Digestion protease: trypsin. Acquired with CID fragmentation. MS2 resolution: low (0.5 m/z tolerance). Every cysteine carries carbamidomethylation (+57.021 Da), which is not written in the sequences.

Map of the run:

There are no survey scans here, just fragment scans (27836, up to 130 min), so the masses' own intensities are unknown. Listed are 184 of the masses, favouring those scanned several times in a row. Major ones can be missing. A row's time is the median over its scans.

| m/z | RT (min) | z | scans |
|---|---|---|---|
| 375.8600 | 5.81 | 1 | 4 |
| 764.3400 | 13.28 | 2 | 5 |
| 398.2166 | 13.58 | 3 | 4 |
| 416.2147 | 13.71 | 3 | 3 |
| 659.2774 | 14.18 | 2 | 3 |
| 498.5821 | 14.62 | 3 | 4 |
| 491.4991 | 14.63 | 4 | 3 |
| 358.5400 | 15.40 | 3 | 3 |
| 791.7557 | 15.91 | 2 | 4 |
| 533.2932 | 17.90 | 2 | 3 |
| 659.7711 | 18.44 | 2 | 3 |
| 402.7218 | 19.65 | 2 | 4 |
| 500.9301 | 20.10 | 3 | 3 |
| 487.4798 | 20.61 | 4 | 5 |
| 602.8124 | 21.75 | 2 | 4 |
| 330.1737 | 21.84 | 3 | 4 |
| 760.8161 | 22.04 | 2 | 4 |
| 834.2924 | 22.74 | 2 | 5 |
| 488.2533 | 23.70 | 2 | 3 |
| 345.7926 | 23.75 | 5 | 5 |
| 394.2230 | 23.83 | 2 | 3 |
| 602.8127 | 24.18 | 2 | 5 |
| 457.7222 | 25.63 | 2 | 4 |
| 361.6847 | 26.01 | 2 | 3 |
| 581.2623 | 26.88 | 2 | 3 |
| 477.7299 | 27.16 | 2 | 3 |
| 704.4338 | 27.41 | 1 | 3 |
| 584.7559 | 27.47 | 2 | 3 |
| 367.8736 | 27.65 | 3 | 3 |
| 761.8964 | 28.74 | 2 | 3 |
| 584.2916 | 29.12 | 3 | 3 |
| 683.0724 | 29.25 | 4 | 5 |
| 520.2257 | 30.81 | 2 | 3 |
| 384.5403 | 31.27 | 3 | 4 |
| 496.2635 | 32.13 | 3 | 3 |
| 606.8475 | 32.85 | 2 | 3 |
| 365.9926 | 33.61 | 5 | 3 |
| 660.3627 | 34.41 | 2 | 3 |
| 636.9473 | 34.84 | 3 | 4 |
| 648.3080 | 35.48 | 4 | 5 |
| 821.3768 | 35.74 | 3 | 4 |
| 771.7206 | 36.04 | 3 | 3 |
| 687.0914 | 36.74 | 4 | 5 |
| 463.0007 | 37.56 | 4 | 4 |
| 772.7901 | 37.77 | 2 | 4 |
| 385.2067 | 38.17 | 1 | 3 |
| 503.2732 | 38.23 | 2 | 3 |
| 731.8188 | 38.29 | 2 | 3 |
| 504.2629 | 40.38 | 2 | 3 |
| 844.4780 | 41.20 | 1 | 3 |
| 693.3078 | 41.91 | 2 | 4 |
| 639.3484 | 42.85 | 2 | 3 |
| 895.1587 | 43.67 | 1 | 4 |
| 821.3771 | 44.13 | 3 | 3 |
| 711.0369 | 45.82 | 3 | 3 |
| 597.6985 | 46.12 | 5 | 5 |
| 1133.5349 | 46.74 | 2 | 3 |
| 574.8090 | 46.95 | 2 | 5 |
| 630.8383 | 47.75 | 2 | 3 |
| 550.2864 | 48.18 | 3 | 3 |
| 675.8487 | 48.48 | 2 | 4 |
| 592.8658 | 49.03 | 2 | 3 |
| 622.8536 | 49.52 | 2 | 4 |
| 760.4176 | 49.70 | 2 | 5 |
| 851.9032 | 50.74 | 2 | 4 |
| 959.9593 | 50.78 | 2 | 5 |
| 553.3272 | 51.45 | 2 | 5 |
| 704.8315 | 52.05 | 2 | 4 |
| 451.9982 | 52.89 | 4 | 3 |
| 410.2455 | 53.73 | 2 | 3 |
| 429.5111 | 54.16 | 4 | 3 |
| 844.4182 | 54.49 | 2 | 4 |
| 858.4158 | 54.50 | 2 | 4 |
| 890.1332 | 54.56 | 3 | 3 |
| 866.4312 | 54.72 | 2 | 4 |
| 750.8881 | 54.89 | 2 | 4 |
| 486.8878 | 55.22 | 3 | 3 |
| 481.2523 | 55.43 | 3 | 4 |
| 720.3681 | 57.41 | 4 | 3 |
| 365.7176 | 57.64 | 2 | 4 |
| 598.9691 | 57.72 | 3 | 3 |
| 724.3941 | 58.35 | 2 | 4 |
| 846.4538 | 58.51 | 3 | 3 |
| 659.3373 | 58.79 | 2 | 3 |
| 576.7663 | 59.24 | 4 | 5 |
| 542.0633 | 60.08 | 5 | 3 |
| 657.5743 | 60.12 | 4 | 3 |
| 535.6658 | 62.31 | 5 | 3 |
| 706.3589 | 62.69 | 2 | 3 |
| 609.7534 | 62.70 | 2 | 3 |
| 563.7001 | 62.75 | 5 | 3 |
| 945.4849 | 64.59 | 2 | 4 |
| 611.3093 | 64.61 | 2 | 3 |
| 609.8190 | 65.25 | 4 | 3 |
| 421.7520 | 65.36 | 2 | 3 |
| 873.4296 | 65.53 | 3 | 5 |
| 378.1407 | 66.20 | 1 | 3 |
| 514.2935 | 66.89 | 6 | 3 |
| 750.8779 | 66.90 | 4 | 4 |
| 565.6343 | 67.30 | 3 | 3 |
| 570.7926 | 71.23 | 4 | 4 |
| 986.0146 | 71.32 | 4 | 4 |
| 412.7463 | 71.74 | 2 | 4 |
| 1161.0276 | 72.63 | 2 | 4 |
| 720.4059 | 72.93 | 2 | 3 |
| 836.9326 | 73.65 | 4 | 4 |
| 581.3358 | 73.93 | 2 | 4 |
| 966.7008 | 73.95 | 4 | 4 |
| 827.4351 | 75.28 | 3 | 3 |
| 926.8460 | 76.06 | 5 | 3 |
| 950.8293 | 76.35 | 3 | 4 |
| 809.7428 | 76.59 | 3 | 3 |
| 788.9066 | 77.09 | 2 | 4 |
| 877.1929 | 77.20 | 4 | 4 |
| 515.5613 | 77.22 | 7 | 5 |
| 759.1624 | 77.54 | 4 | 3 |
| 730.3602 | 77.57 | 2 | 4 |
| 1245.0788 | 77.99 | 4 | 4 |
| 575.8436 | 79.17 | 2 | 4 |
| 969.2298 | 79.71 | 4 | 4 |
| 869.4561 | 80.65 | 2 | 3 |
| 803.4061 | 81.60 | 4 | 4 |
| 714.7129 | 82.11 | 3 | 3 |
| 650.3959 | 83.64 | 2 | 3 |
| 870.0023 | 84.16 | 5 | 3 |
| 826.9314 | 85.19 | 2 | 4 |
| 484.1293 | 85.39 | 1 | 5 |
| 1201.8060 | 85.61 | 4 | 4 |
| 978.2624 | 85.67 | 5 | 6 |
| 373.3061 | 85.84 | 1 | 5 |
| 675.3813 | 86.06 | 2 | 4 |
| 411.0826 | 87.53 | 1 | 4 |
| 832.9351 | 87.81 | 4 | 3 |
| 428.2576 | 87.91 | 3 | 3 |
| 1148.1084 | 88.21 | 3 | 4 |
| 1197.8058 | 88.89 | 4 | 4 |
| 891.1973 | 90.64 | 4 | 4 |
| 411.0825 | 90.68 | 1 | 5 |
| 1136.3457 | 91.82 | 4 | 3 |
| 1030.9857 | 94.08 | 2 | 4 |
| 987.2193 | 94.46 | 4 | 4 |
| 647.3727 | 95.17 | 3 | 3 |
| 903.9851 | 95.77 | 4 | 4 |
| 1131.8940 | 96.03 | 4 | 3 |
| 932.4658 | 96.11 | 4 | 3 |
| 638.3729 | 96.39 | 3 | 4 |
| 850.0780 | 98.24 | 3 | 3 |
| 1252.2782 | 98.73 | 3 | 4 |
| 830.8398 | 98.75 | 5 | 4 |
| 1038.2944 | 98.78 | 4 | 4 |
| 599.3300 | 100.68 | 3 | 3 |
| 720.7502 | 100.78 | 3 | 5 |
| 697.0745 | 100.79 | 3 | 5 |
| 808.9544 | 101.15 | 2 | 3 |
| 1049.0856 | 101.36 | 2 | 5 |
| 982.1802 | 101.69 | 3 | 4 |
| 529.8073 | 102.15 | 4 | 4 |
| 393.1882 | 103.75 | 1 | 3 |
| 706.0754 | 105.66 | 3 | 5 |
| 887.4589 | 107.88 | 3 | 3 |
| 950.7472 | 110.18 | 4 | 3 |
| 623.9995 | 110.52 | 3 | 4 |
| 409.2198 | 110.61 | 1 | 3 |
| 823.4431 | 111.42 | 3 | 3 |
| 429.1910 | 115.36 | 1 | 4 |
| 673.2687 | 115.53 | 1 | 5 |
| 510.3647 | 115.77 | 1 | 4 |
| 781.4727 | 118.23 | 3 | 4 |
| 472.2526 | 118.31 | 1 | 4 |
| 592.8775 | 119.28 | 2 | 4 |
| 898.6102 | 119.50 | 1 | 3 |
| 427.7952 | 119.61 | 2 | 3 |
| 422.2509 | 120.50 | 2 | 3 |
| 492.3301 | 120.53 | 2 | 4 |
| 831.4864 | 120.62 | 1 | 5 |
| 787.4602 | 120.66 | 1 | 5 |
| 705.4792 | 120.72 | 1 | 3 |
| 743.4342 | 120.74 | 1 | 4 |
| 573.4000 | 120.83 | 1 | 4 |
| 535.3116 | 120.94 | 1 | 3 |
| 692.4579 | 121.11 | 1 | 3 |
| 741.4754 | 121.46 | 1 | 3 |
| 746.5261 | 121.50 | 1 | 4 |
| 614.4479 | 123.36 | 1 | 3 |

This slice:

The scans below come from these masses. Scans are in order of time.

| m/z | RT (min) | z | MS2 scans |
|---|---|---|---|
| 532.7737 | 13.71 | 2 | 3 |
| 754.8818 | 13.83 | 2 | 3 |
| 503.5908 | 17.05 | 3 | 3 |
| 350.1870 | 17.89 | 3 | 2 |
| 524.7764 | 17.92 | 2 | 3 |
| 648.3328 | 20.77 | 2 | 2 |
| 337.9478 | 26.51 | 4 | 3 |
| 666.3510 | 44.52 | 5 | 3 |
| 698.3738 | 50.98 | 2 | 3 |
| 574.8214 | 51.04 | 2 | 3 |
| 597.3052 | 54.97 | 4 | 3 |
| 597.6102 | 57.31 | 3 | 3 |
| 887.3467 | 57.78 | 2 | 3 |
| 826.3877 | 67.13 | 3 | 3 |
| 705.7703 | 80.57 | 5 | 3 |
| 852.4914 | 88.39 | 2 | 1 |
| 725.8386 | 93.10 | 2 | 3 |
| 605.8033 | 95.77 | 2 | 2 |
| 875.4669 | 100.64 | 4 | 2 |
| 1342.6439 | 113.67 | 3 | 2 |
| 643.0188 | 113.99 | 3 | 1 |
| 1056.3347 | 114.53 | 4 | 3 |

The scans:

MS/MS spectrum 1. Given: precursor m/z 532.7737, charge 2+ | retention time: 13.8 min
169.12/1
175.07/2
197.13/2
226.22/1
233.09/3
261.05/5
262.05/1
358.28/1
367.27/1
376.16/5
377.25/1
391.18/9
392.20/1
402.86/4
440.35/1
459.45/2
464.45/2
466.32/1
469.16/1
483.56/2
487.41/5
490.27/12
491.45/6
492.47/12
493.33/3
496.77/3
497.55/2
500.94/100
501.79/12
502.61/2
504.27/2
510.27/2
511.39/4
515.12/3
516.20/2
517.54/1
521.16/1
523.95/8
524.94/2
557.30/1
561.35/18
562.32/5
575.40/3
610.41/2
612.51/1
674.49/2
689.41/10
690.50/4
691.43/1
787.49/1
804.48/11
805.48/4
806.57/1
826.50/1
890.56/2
Suggested sequence: M[Oxidation]LDKAVSER 0.99
Annotation:
  561.35 y5+
  490.27 y4+
  804.48 y7+
  689.41 y6+
  391.18 y3+
  523.95 precursor-H2O++
  376.16 b3+
  562.32 y5+ isotope
  261.05 b2+
  805.48 y7+ isotope
  402.86 y7++
  690.50 y6+ isotope
  233.09 a2+
  575.40 b5+
  674.49 b6+
  890.56 b8+
  392.20 y3+ isotope
  377.25 b3+ isotope

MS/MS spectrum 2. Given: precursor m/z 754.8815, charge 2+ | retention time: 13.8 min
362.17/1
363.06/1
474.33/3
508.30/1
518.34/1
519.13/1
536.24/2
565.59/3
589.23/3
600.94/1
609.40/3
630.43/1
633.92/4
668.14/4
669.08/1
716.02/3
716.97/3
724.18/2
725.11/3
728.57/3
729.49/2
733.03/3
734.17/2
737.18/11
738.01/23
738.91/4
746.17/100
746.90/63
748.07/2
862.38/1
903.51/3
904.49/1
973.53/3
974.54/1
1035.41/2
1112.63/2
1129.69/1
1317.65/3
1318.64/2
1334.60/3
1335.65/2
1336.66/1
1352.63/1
Suggested sequence: RQNHPESGEVTVR 0.90
Annotation:
  746.17 precursor-H2O++
  973.53 y9+
  474.33 y4+
  1317.65 b12-NH3+
  1318.64 b12-NH3+ isotope
  974.54 y9+ isotope

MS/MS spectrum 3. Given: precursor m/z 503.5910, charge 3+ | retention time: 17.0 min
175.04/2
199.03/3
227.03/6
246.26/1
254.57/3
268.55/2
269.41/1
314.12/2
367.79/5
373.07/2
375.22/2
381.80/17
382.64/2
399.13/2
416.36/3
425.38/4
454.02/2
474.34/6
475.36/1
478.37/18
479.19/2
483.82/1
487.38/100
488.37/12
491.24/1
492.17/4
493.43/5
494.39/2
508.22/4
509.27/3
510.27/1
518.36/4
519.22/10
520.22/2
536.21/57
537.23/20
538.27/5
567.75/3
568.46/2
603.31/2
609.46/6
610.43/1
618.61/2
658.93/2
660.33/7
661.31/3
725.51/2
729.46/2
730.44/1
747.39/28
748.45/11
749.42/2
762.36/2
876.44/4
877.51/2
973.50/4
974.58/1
Suggested sequence: RQNHPESGEVTVR 0.99
Annotation:
  487.38 y9++
  536.21 b4+
  747.39 y7+
  537.23 b4+ isotope
  478.37 y9-H2O++
  381.80 b6++
  748.45 y7+ isotope
  519.22 b4-NH3+
  660.33 y6+
  474.34 y4+
  876.44 y8+
  508.22 a4+
  425.38 b7++
  973.50 y9+
  567.75 b10++
  661.31 y6+ isotope
  520.22 b4-NH3+ isotope
  375.22 y3+
  603.31 y5+
  399.13 b3+
  877.51 y8+ isotope
  762.36 b6+
  475.36 y4+ isotope
  974.58 y9+ isotope

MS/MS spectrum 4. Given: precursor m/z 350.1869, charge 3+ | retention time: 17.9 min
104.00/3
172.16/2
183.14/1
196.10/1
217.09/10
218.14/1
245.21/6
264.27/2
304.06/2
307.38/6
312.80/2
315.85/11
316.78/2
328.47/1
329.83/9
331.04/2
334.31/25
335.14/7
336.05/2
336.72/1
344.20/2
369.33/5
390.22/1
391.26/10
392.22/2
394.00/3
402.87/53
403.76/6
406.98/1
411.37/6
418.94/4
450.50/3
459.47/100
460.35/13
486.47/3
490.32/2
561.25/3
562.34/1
Compared with scan 1, this peptide measures about 15.99 Da lighter. Recurring here: scan 1's y3+, y4+, y5+ and y7++. Moved by the same mass: that scan's b2+ to 245.21.
Suggested sequence: MLDKAVSER 0.99
Annotation:
  459.47 y8++
  402.87 y7++
  217.09 a2+
  391.26 y3+
  329.83 b6++
  245.21 b2+
  561.25 y5+
  392.22 y3+ isotope
  490.32 y4+
  562.34 y5+ isotope

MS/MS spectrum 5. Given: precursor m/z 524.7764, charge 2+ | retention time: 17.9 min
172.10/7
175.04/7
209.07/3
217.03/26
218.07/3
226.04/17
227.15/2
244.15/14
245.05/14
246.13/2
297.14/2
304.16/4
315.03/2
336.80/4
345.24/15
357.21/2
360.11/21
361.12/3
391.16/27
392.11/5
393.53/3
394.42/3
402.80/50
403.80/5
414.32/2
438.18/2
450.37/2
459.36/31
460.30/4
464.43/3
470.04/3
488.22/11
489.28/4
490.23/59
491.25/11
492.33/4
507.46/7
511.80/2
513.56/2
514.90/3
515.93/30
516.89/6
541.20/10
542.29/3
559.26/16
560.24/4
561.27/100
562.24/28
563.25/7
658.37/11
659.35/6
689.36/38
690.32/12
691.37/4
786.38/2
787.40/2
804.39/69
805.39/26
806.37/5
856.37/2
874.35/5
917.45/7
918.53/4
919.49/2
The same neutral mass as scan 4, in a different charge state and at about the same time. Recurring here: scan 4's y3+, y4+, y5+, y7++ and y8++.
Suggested sequence: MLDKAVSER 0.99
Annotation:
  561.27 y5+
  804.39 y7+
  490.23 y4+
  402.80 y7++
  689.36 y6+
  459.36 y8++
  515.93 precursor-H2O++
  562.24 y5+ isotope
  391.16 y3+
  805.39 y7+ isotope
  217.03 a2+
  360.11 b3+
  559.26 b5+
  345.24 y6++
  690.32 y6+ isotope
  491.25 y4+ isotope
  488.22 b4+
  658.37 b6+
  541.20 b5-H2O+
  175.04 y1+
  917.45 y8+
  659.35 b6+ isotope
  874.35 b8+
  392.11 y3+ isotope
  560.24 b5+ isotope
  918.53 y8+ isotope
  304.16 y2+
  489.28 b4+ isotope
  361.12 b3+ isotope
  856.37 b8-H2O+
  787.40 y7-NH3+
  786.38 y7-H2O+

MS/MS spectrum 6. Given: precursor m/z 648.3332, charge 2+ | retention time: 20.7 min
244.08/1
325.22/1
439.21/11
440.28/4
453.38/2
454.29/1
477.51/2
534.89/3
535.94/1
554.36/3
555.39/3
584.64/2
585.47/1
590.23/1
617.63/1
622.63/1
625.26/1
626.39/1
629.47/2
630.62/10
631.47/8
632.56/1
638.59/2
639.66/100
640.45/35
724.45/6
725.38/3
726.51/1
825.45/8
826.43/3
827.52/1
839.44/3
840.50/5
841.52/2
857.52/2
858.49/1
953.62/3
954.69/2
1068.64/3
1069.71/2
Suggested sequence: LANATTK[Acetyl]DTYR 0.75
Annotation:
  639.66 precursor-H2O++
  439.21 y3+
  825.45 y6+
  840.50 b8-NH3+
  440.28 y3+ isotope
  826.43 y6+ isotope
  839.44 b8-H2O+
  857.52 b8+
  841.52 b8-NH3+ isotope
  858.49 b8+ isotope

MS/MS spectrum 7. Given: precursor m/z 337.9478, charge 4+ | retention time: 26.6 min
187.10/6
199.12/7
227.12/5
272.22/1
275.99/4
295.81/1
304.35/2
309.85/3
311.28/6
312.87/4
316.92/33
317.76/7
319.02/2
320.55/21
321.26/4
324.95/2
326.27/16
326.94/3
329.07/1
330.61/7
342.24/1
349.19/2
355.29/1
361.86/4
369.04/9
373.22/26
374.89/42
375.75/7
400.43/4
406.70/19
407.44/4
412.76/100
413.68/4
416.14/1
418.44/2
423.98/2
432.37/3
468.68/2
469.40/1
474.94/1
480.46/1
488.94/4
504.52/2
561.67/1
Suggested sequence: LLDAHKGQLPTR 0.99
Annotation:
  412.76 y11+++
  374.89 y10+++
  373.22 y3+
  406.70 y11-H2O+++
  326.27 b9+++
  369.04 y10-H2O+++
  199.12 a2+
  227.12 b2+
  400.43 y7++
  488.94 b9++
  432.37 b8++

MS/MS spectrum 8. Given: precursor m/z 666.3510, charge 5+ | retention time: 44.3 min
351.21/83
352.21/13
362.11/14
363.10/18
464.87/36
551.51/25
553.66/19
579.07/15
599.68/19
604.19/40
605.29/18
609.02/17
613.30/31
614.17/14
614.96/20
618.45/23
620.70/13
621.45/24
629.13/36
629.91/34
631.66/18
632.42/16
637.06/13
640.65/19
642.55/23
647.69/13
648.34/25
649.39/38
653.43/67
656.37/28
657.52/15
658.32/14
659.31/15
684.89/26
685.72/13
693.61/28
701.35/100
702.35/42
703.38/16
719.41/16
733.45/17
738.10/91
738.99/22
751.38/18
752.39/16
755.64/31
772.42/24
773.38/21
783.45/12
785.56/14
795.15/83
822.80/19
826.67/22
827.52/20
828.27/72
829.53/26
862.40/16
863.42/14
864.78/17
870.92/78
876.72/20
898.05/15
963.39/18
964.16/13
Suggested sequence: QNHPESGEVTVRVVHASDKTVEVKPGMK[Acetyl]AR 0.85
Annotation:
  701.35 y6+
  351.21 y6++
  870.92 b16++
  702.35 y6+ isotope
  604.19 y5+
  464.87 y8++
  829.53 y7+
  605.29 y5+ isotope

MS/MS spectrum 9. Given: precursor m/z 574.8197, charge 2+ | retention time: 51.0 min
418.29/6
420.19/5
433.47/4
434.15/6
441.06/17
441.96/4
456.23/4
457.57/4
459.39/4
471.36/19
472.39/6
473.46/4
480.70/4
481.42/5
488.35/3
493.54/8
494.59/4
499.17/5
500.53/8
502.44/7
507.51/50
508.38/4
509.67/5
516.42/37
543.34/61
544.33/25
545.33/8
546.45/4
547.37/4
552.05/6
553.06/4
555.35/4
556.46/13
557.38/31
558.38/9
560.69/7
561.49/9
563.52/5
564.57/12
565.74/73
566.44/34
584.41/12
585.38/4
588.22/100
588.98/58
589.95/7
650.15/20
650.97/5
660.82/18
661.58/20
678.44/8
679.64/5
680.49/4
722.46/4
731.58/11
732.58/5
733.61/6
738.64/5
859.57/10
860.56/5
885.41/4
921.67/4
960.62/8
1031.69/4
Suggested sequence: KADGVIFQTAV 0.98
Annotation:
  565.74 precursor-H2O++
  516.42 b10++
  471.36 b5+
  556.46 a6+
  584.41 b6+
  731.58 b7+
  859.57 b8+
  960.62 b9+
  678.44 y6+
  472.39 b5+ isotope
  418.29 y4+
  860.56 b8+ isotope
  732.58 b7+ isotope
  585.38 b6+ isotope
  547.37 y5-H2O+
  1031.69 b10+

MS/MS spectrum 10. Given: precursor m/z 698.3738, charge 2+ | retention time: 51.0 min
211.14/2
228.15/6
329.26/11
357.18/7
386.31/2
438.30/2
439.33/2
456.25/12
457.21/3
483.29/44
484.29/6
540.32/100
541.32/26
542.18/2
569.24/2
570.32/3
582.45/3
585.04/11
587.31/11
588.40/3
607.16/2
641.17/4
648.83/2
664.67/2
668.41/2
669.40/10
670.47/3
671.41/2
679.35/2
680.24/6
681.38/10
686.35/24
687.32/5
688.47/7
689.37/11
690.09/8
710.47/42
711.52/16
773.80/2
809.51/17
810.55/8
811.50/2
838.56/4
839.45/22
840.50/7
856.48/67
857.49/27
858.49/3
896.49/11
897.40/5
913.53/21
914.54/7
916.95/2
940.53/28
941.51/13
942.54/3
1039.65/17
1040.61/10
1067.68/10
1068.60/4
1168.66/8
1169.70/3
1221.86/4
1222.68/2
Suggested sequence: NLEVMVK[Acetyl]GPGPGR 0.99
Annotation:
  540.32 y6+
  856.48 b7+
  483.29 y5+
  710.47 y7+
  940.53 y9+
  857.49 b7+ isotope
  541.32 y6+ isotope
  686.35 b6+
  839.45 b7-NH3+
  913.53 b8+
  809.51 y8+
  1039.65 y10+
  711.52 y7+ isotope
  941.51 y9+ isotope
  456.25 b4+
  587.31 b5+
  585.04 y11++
  689.37 precursor-H2O++
  329.26 y3+ or a3+
  896.49 b8-NH3+
  1067.68 b10+
  669.40 b6-NH3+
  1040.61 y10+ isotope
  810.55 y8+ isotope
  1168.66 y11+
  840.50 b7-NH3+ isotope
  357.18 b3+
  914.54 b8+ isotope
  484.29 y5+ isotope
  228.15 b2+
  897.40 b8-NH3+ isotope
  687.32 b6+ isotope
  838.56 b7-H2O+
  1068.60 b10+ isotope
  588.40 b5+ isotope
  670.47 b6-NH3+ isotope
  1169.70 y11+ isotope
  570.32 b5-NH3+
  457.21 b4+ isotope
  668.41 b6-H2O+
  211.14 b2-NH3+
  439.33 b4-NH3+
  386.31 y4+
  438.30 b4-H2O+

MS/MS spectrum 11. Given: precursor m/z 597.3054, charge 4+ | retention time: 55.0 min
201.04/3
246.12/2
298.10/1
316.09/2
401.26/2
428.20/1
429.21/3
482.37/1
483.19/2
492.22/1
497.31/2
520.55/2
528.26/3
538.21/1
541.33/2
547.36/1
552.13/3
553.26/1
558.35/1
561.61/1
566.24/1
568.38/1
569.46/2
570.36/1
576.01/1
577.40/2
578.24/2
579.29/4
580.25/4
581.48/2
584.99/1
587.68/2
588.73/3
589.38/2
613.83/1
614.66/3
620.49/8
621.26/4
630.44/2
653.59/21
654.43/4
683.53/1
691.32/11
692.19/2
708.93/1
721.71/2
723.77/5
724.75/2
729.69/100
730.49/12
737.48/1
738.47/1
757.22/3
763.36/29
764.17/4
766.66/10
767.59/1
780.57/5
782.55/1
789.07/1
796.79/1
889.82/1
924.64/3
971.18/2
Suggested sequence: VTDLVEQQTLHREVEAYEAR 0.99
Annotation:
  729.69 y18+++
  763.36 y19+++
  653.59 y16+++
  691.32 y17+++
  766.66 b13-H2O++
  620.49 y15+++
  201.04 b2+
  528.26 b5+
  429.21 b4+

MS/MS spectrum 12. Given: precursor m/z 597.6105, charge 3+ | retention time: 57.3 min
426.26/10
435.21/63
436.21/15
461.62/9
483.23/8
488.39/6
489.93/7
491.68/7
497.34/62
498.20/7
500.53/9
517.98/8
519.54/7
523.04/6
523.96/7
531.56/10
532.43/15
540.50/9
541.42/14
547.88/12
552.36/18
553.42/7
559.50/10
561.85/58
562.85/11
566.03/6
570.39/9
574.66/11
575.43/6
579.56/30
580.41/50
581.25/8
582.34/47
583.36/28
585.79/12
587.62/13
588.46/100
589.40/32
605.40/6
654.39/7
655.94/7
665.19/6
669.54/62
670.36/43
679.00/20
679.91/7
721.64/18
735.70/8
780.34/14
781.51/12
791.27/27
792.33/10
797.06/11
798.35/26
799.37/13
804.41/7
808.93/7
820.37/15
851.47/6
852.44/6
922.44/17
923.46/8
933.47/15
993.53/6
Suggested sequence: RFVDSGEMAESFPYR 0.99
Annotation:
  435.21 y3+
  497.34 b9++
  669.54 y5+
  561.85 b10++
  582.34 y4+
  798.35 y6+
  679.00 b12++
  922.44 b8+
  436.21 y3+ isotope
  780.34 y6-H2O+
  799.37 y6+ isotope
  461.62 b8++
  923.46 b8+ isotope
  993.53 b9+
  852.44 y7-NH3+

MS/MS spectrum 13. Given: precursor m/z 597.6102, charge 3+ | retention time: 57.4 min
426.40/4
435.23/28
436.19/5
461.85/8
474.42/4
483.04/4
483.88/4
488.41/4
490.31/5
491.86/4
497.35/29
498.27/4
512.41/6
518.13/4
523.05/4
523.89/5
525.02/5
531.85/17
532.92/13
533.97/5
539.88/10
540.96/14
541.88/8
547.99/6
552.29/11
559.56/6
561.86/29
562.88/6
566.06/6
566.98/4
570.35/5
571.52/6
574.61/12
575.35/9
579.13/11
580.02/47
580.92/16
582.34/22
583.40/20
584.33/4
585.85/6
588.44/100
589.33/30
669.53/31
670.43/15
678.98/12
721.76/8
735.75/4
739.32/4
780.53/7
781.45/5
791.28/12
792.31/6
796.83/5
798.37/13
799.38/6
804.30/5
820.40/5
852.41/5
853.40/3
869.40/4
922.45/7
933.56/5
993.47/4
The same precursor as scan 12 and at about the same time. Shared peaks include that scan's b9+, b9++, b10++, b12++, y3+, y4+, y5+ and y6+.
Suggested sequence: RFVDSGEMAESFPYR 0.99
Annotation:
  669.53 y5+
  497.35 b9++
  561.86 b10++
  435.23 y3+
  582.34 y4+
  670.43 y5+ isotope
  798.37 y6+
  791.28 b7+
  678.98 b12++
  922.45 b8+
  792.31 b7+ isotope
  799.38 y6+ isotope
  436.19 y3+ isotope
  993.47 b9+
  869.40 y7+

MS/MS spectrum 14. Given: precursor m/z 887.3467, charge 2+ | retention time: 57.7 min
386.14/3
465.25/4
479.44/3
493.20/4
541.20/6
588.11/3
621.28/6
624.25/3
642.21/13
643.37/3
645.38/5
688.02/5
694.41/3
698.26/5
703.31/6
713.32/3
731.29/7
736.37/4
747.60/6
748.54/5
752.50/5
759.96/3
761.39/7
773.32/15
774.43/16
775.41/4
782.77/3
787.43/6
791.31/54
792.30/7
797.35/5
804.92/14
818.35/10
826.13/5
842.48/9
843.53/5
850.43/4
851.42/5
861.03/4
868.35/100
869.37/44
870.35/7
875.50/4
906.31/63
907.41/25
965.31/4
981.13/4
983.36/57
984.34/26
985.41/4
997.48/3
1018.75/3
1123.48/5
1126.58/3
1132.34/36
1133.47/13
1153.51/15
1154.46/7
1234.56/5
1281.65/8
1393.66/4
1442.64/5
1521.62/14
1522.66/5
Suggested sequence: TCACQGLDPETCGASF 0.99
Annotation:
  868.35 y8+
  906.31 b8+
  983.36 y9+
  791.31 b7+
  869.37 y8+ isotope
  1132.34 b10+
  984.34 y9+ isotope
  907.41 b8+ isotope
  774.43 b7-NH3+
  1153.51 y11+
  773.32 b7-H2O+
  1521.62 b14+
  1133.47 b10+ isotope
  642.21 y6+
  1281.65 y12+
  792.30 b7+ isotope
  1154.46 y11+ isotope
  621.28 b5+
  541.20 y5+
  1522.66 b14+ isotope
  775.41 b7-NH3+ isotope
  493.20 b4+
  1393.66 b12+
  965.31 y9-H2O+
  850.43 y8-H2O+
  465.25 a4+
  643.37 y6+ isotope
  624.25 y6-H2O+

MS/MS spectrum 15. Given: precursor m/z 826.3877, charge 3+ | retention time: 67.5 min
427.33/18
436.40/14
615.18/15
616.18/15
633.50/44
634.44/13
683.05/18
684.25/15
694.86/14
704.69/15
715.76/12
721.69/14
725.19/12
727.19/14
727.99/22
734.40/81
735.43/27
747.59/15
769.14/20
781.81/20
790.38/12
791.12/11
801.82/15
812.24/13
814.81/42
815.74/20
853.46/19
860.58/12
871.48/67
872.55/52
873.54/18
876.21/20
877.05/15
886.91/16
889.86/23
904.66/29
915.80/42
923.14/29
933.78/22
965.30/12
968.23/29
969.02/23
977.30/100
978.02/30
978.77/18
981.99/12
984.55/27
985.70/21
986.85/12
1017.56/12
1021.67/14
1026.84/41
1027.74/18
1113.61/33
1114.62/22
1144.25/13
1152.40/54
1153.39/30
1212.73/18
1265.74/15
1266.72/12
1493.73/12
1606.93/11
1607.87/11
Suggested sequence: RAQWSTMCMLVELHTQSQDR 0.99
Annotation:
  734.40 y6+
  871.48 y7+
  1152.40 b19++ or b9+
  633.50 b10++ or y5+
  1113.61 y9+
  978.02 b16-H2O++
  923.14 b15++
  984.55 y8+
  735.43 y6+ isotope
  1114.62 y9+ isotope
  985.70 y8+ isotope
  853.46 y7-H2O+
  1212.73 y10+
  683.05 b11++
  747.59 b12++
  1265.74 b10+
  1021.67 b17-H2O++ or b8+
  436.40 y7++
  1266.72 b10+ isotope
  1493.73 b12+
  1607.87 b13+ isotope
  1606.93 b13+

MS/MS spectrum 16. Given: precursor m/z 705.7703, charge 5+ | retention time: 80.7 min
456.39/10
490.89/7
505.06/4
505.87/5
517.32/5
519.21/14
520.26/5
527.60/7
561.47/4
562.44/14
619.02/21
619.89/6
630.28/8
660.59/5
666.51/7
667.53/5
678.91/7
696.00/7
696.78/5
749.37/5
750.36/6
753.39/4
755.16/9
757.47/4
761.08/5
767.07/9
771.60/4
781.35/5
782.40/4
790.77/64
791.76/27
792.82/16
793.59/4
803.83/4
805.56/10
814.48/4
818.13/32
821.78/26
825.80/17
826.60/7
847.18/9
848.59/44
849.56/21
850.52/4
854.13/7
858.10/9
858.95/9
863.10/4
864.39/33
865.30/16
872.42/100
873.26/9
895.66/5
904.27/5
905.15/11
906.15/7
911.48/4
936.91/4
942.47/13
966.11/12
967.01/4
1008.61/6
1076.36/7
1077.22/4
Suggested sequence: no peptide assigned

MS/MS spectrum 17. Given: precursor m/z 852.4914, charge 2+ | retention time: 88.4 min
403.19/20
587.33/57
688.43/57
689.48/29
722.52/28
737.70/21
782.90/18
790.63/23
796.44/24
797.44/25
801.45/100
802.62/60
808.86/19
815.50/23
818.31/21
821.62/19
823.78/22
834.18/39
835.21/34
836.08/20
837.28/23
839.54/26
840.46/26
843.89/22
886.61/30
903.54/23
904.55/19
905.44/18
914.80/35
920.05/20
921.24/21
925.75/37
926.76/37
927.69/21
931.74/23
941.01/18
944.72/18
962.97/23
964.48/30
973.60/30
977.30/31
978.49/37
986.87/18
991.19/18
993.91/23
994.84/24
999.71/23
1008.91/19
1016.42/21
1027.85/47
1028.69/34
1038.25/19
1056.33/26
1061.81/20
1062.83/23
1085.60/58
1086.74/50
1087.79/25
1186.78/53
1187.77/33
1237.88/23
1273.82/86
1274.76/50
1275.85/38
Suggested sequence: LFGISTGNLITGLAAGAK 0.99
Annotation:
  801.45 y9+
  1273.82 y14+
  802.62 y9+ isotope
  1085.60 y12+
  587.33 y7+
  688.43 y8+
  1186.78 y13+
  1086.74 y12+ isotope
  1274.76 y14+ isotope
  914.80 y10+
  1028.69 y11+
  1187.77 y13+ isotope
  886.61 b9-NH3+
  689.48 y8+ isotope
  722.52 y16++
  903.54 b9+
  790.63 b8+
  403.19 a4+

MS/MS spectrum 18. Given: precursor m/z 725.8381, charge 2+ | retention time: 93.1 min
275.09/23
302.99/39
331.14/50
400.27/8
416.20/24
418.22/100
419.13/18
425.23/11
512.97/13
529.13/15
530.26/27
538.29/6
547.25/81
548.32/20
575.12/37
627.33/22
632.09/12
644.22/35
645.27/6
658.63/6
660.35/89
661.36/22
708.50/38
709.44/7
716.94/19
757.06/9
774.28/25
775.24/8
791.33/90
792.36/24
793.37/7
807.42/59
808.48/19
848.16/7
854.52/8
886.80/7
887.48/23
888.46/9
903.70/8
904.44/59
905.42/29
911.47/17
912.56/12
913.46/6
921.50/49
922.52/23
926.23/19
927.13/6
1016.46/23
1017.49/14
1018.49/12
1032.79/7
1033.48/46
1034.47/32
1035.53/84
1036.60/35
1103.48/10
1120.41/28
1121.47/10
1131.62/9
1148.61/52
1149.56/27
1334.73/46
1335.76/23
Suggested sequence: DANDMLDQLSAEK selected as M+1 0.70; alternatively DANDMLDQ[Deamidated]LSAEK 0.15; alternatively DAN[Deamidated]DMLDQLSAEK 0.05
Annotation for the first candidate:
  660.35 b6+
  547.25 b5+
  1334.73 y12+
  1149.56 y10+
  530.26 b5-NH3+ or y5-NH3+
  416.20 b4+
  1335.76 y12+ isotope
  1016.46 b9+
  661.36 b6+ isotope
  548.32 b5+ isotope
  529.13 b5-H2O+
  1017.49 b9+ isotope
  1103.48 b10+
  1131.62 y10-H2O+

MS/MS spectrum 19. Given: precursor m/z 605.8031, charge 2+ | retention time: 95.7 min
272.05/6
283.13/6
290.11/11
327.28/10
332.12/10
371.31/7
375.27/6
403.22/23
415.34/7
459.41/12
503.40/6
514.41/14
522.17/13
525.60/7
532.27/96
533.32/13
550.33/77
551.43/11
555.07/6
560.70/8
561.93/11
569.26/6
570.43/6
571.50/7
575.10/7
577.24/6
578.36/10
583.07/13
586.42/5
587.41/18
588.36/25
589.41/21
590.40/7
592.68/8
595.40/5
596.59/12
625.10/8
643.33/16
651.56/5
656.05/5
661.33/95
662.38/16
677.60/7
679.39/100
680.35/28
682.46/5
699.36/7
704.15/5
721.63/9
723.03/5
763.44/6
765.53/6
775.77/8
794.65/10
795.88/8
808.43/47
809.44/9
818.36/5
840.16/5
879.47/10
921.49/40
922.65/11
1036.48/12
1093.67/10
Suggested sequence: ALFAFEEIDGV 0.99
Annotation:
  679.39 b6+
  532.27 y5+
  661.33 y6+
  550.33 b5+
  808.43 y7+
  921.49 b8+
  680.35 b6+ isotope
  403.22 y4+ or b4+
  662.38 y6+ isotope
  643.33 y6-H2O+
  533.32 y5+ isotope
  1036.48 b9+
  551.43 b5+ isotope
  922.65 b8+ isotope
  290.11 y3+
  332.12 b3+
  1093.67 b10+
  879.47 y8+
  809.44 y7+ isotope
  375.27 a4+
  272.05 y3-H2O+

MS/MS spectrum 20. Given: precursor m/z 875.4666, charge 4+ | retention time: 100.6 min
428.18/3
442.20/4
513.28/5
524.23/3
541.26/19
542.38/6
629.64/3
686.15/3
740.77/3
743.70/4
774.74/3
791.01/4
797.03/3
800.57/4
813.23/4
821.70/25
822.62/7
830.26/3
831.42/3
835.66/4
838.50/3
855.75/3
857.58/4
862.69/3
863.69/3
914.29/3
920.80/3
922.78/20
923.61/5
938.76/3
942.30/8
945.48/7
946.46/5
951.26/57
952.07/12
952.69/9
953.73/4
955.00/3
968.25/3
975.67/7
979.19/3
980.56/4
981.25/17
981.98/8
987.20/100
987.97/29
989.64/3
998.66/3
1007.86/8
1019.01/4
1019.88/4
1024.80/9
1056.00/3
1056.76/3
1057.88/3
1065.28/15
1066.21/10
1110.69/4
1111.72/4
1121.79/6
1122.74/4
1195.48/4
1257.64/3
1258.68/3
Suggested sequence: VAEQIPNGSTLFIDIGTTPEAVAHALLNHSNLR 0.90
Annotation:
  987.20 y28+++
  951.26 y18++
  821.70 y15++
  922.78 y17++
  541.26 b5+
  1065.28 y20++
  1024.80 y29+++
  942.30 y18-H2O++ or y18-NH3++
  1007.86 y19++
  542.38 b5+ isotope
  1121.79 y21++
  1110.69 b11+
  1257.64 b12+
  524.23 b5-NH3+
  428.18 b4+
  1258.68 b12+ isotope

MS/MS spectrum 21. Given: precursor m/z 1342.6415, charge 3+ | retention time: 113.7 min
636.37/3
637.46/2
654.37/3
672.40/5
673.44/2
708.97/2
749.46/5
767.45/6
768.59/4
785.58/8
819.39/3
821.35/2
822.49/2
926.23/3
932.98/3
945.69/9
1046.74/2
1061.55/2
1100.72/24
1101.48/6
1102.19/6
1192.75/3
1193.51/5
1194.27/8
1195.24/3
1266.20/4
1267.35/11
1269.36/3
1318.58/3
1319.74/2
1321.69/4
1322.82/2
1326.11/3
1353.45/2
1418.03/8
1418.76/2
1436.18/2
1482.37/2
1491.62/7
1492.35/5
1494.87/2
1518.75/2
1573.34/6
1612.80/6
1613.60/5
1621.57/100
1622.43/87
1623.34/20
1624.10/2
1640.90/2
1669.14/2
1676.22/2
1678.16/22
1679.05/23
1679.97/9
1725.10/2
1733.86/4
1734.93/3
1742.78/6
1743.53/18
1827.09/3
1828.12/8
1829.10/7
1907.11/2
Suggested sequence: LTSAK[Acetyl]ELPYFEGDFWPNVLEESIKELEQEEEER 0.70; alternatively [Acetyl]-LTSAKELPYFEGDFWPNVLEESIKELEQEEEER 0.20
Annotation for the first candidate:
  1621.57 y26++
  1100.72 y18++
  1678.16 y27++
  1267.35 y20++
  945.69 y15++ or y23+++
  785.58 b7+
  767.45 b7-H2O+
  672.40 b6+
  1193.51 y19++
  1321.69 b11+
  768.59 b7-H2O+ isotope
  1192.75 b10+
  654.37 b6-H2O+
  1318.58 y10+
  819.39 y6+
  1418.76 b24++
  1061.55 y8+
  1518.75 y12+
  673.44 b6+ isotope
  1319.74 y10+ isotope
  1640.90 b14+
  1322.82 b11+ isotope

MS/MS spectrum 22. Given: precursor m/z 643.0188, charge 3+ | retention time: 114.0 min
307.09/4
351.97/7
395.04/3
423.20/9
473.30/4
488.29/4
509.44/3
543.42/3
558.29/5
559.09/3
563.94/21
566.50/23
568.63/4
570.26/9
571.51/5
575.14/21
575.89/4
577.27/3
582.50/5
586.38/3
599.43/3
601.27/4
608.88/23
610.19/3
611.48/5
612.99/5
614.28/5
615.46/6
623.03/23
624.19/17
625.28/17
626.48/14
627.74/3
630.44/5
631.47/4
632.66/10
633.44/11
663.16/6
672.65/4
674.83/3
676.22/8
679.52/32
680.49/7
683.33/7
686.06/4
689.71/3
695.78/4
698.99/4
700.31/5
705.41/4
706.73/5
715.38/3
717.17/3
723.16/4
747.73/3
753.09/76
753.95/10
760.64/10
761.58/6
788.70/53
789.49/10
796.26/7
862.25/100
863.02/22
Suggested sequence: GFFAFILDALRDVDVTK 0.99
Annotation:
  862.25 y15++
  753.09 y13++
  788.70 y14++
  679.52 y12++
  566.50 y10++
  623.03 y11++
  575.14 y15+++
  570.26 b5+
  423.20 b4+
  676.22 y6+
  683.33 b6+
  351.97 b3+
  796.26 b7+

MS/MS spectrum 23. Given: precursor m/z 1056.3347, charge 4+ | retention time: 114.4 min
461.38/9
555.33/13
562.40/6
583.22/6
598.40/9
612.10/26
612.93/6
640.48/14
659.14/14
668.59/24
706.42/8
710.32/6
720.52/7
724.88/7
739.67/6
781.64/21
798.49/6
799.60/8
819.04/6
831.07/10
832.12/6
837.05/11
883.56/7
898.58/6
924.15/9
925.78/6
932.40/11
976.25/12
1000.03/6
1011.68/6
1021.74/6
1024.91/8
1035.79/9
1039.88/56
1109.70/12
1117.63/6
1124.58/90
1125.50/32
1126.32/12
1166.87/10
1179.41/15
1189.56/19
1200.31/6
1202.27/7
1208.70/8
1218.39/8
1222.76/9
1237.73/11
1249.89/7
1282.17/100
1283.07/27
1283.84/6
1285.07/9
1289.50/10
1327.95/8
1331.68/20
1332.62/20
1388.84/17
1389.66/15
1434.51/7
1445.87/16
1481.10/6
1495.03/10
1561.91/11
Suggested sequence: AGHTCEAAVIVILILVWEGIPLSLADKLYSELTETLRK 0.90
Annotation:
  1282.17 y22++
  1124.58 y20++
  612.10 b12++
  668.59 b13++
  781.64 b15++
  1331.68 y23++
  555.33 b11++
  1109.70 b11+ or y29+++
  1561.91 b15+
  831.07 b16++
  924.15 b17++

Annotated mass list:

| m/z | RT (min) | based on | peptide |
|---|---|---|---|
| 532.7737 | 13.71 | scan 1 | M[Oxidation]LDKAVSER |
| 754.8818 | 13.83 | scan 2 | RQNHPESGEVTVR |
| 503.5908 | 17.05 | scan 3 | RQNHPESGEVTVR |
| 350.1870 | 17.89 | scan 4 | MLDKAVSER |
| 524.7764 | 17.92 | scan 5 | MLDKAVSER |
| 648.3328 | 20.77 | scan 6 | LANATTK[Acetyl]DTYR (uncertain) |
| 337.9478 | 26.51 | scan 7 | LLDAHKGQLPTR |
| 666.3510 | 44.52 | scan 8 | QNHPESGEVTVRVVHASDKTVEVKPGMK[Acetyl]AR |
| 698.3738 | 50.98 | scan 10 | NLEVMVK[Acetyl]GPGPGR |
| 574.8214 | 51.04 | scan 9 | KADGVIFQTAV |
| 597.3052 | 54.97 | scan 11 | VTDLVEQQTLHREVEAYEAR |
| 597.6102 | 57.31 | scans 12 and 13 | RFVDSGEMAESFPYR |
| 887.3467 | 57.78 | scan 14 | TCACQGLDPETCGASF |
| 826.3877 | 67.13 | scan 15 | RAQWSTMCMLVELHTQSQDR |
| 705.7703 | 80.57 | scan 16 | unlabelled |
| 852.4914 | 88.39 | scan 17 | LFGISTGNLITGLAAGAK |
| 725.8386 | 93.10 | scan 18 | DANDMLDQLSAEK selected as M+1 (uncertain) |
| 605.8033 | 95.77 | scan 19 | ALFAFEEIDGV |
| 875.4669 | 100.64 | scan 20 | VAEQIPNGSTLFIDIGTTPEAVAHALLNHSNLR |
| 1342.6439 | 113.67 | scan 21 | LTSAK[Acetyl]ELPYFEGDFWPNVLEESIKELEQEEEER (site uncertain) |
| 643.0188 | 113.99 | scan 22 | GFFAFILDALRDVDVTK |
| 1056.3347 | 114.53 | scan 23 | AGHTCEAAVIVILILVWEGIPLSLADKLYSELTETLRK |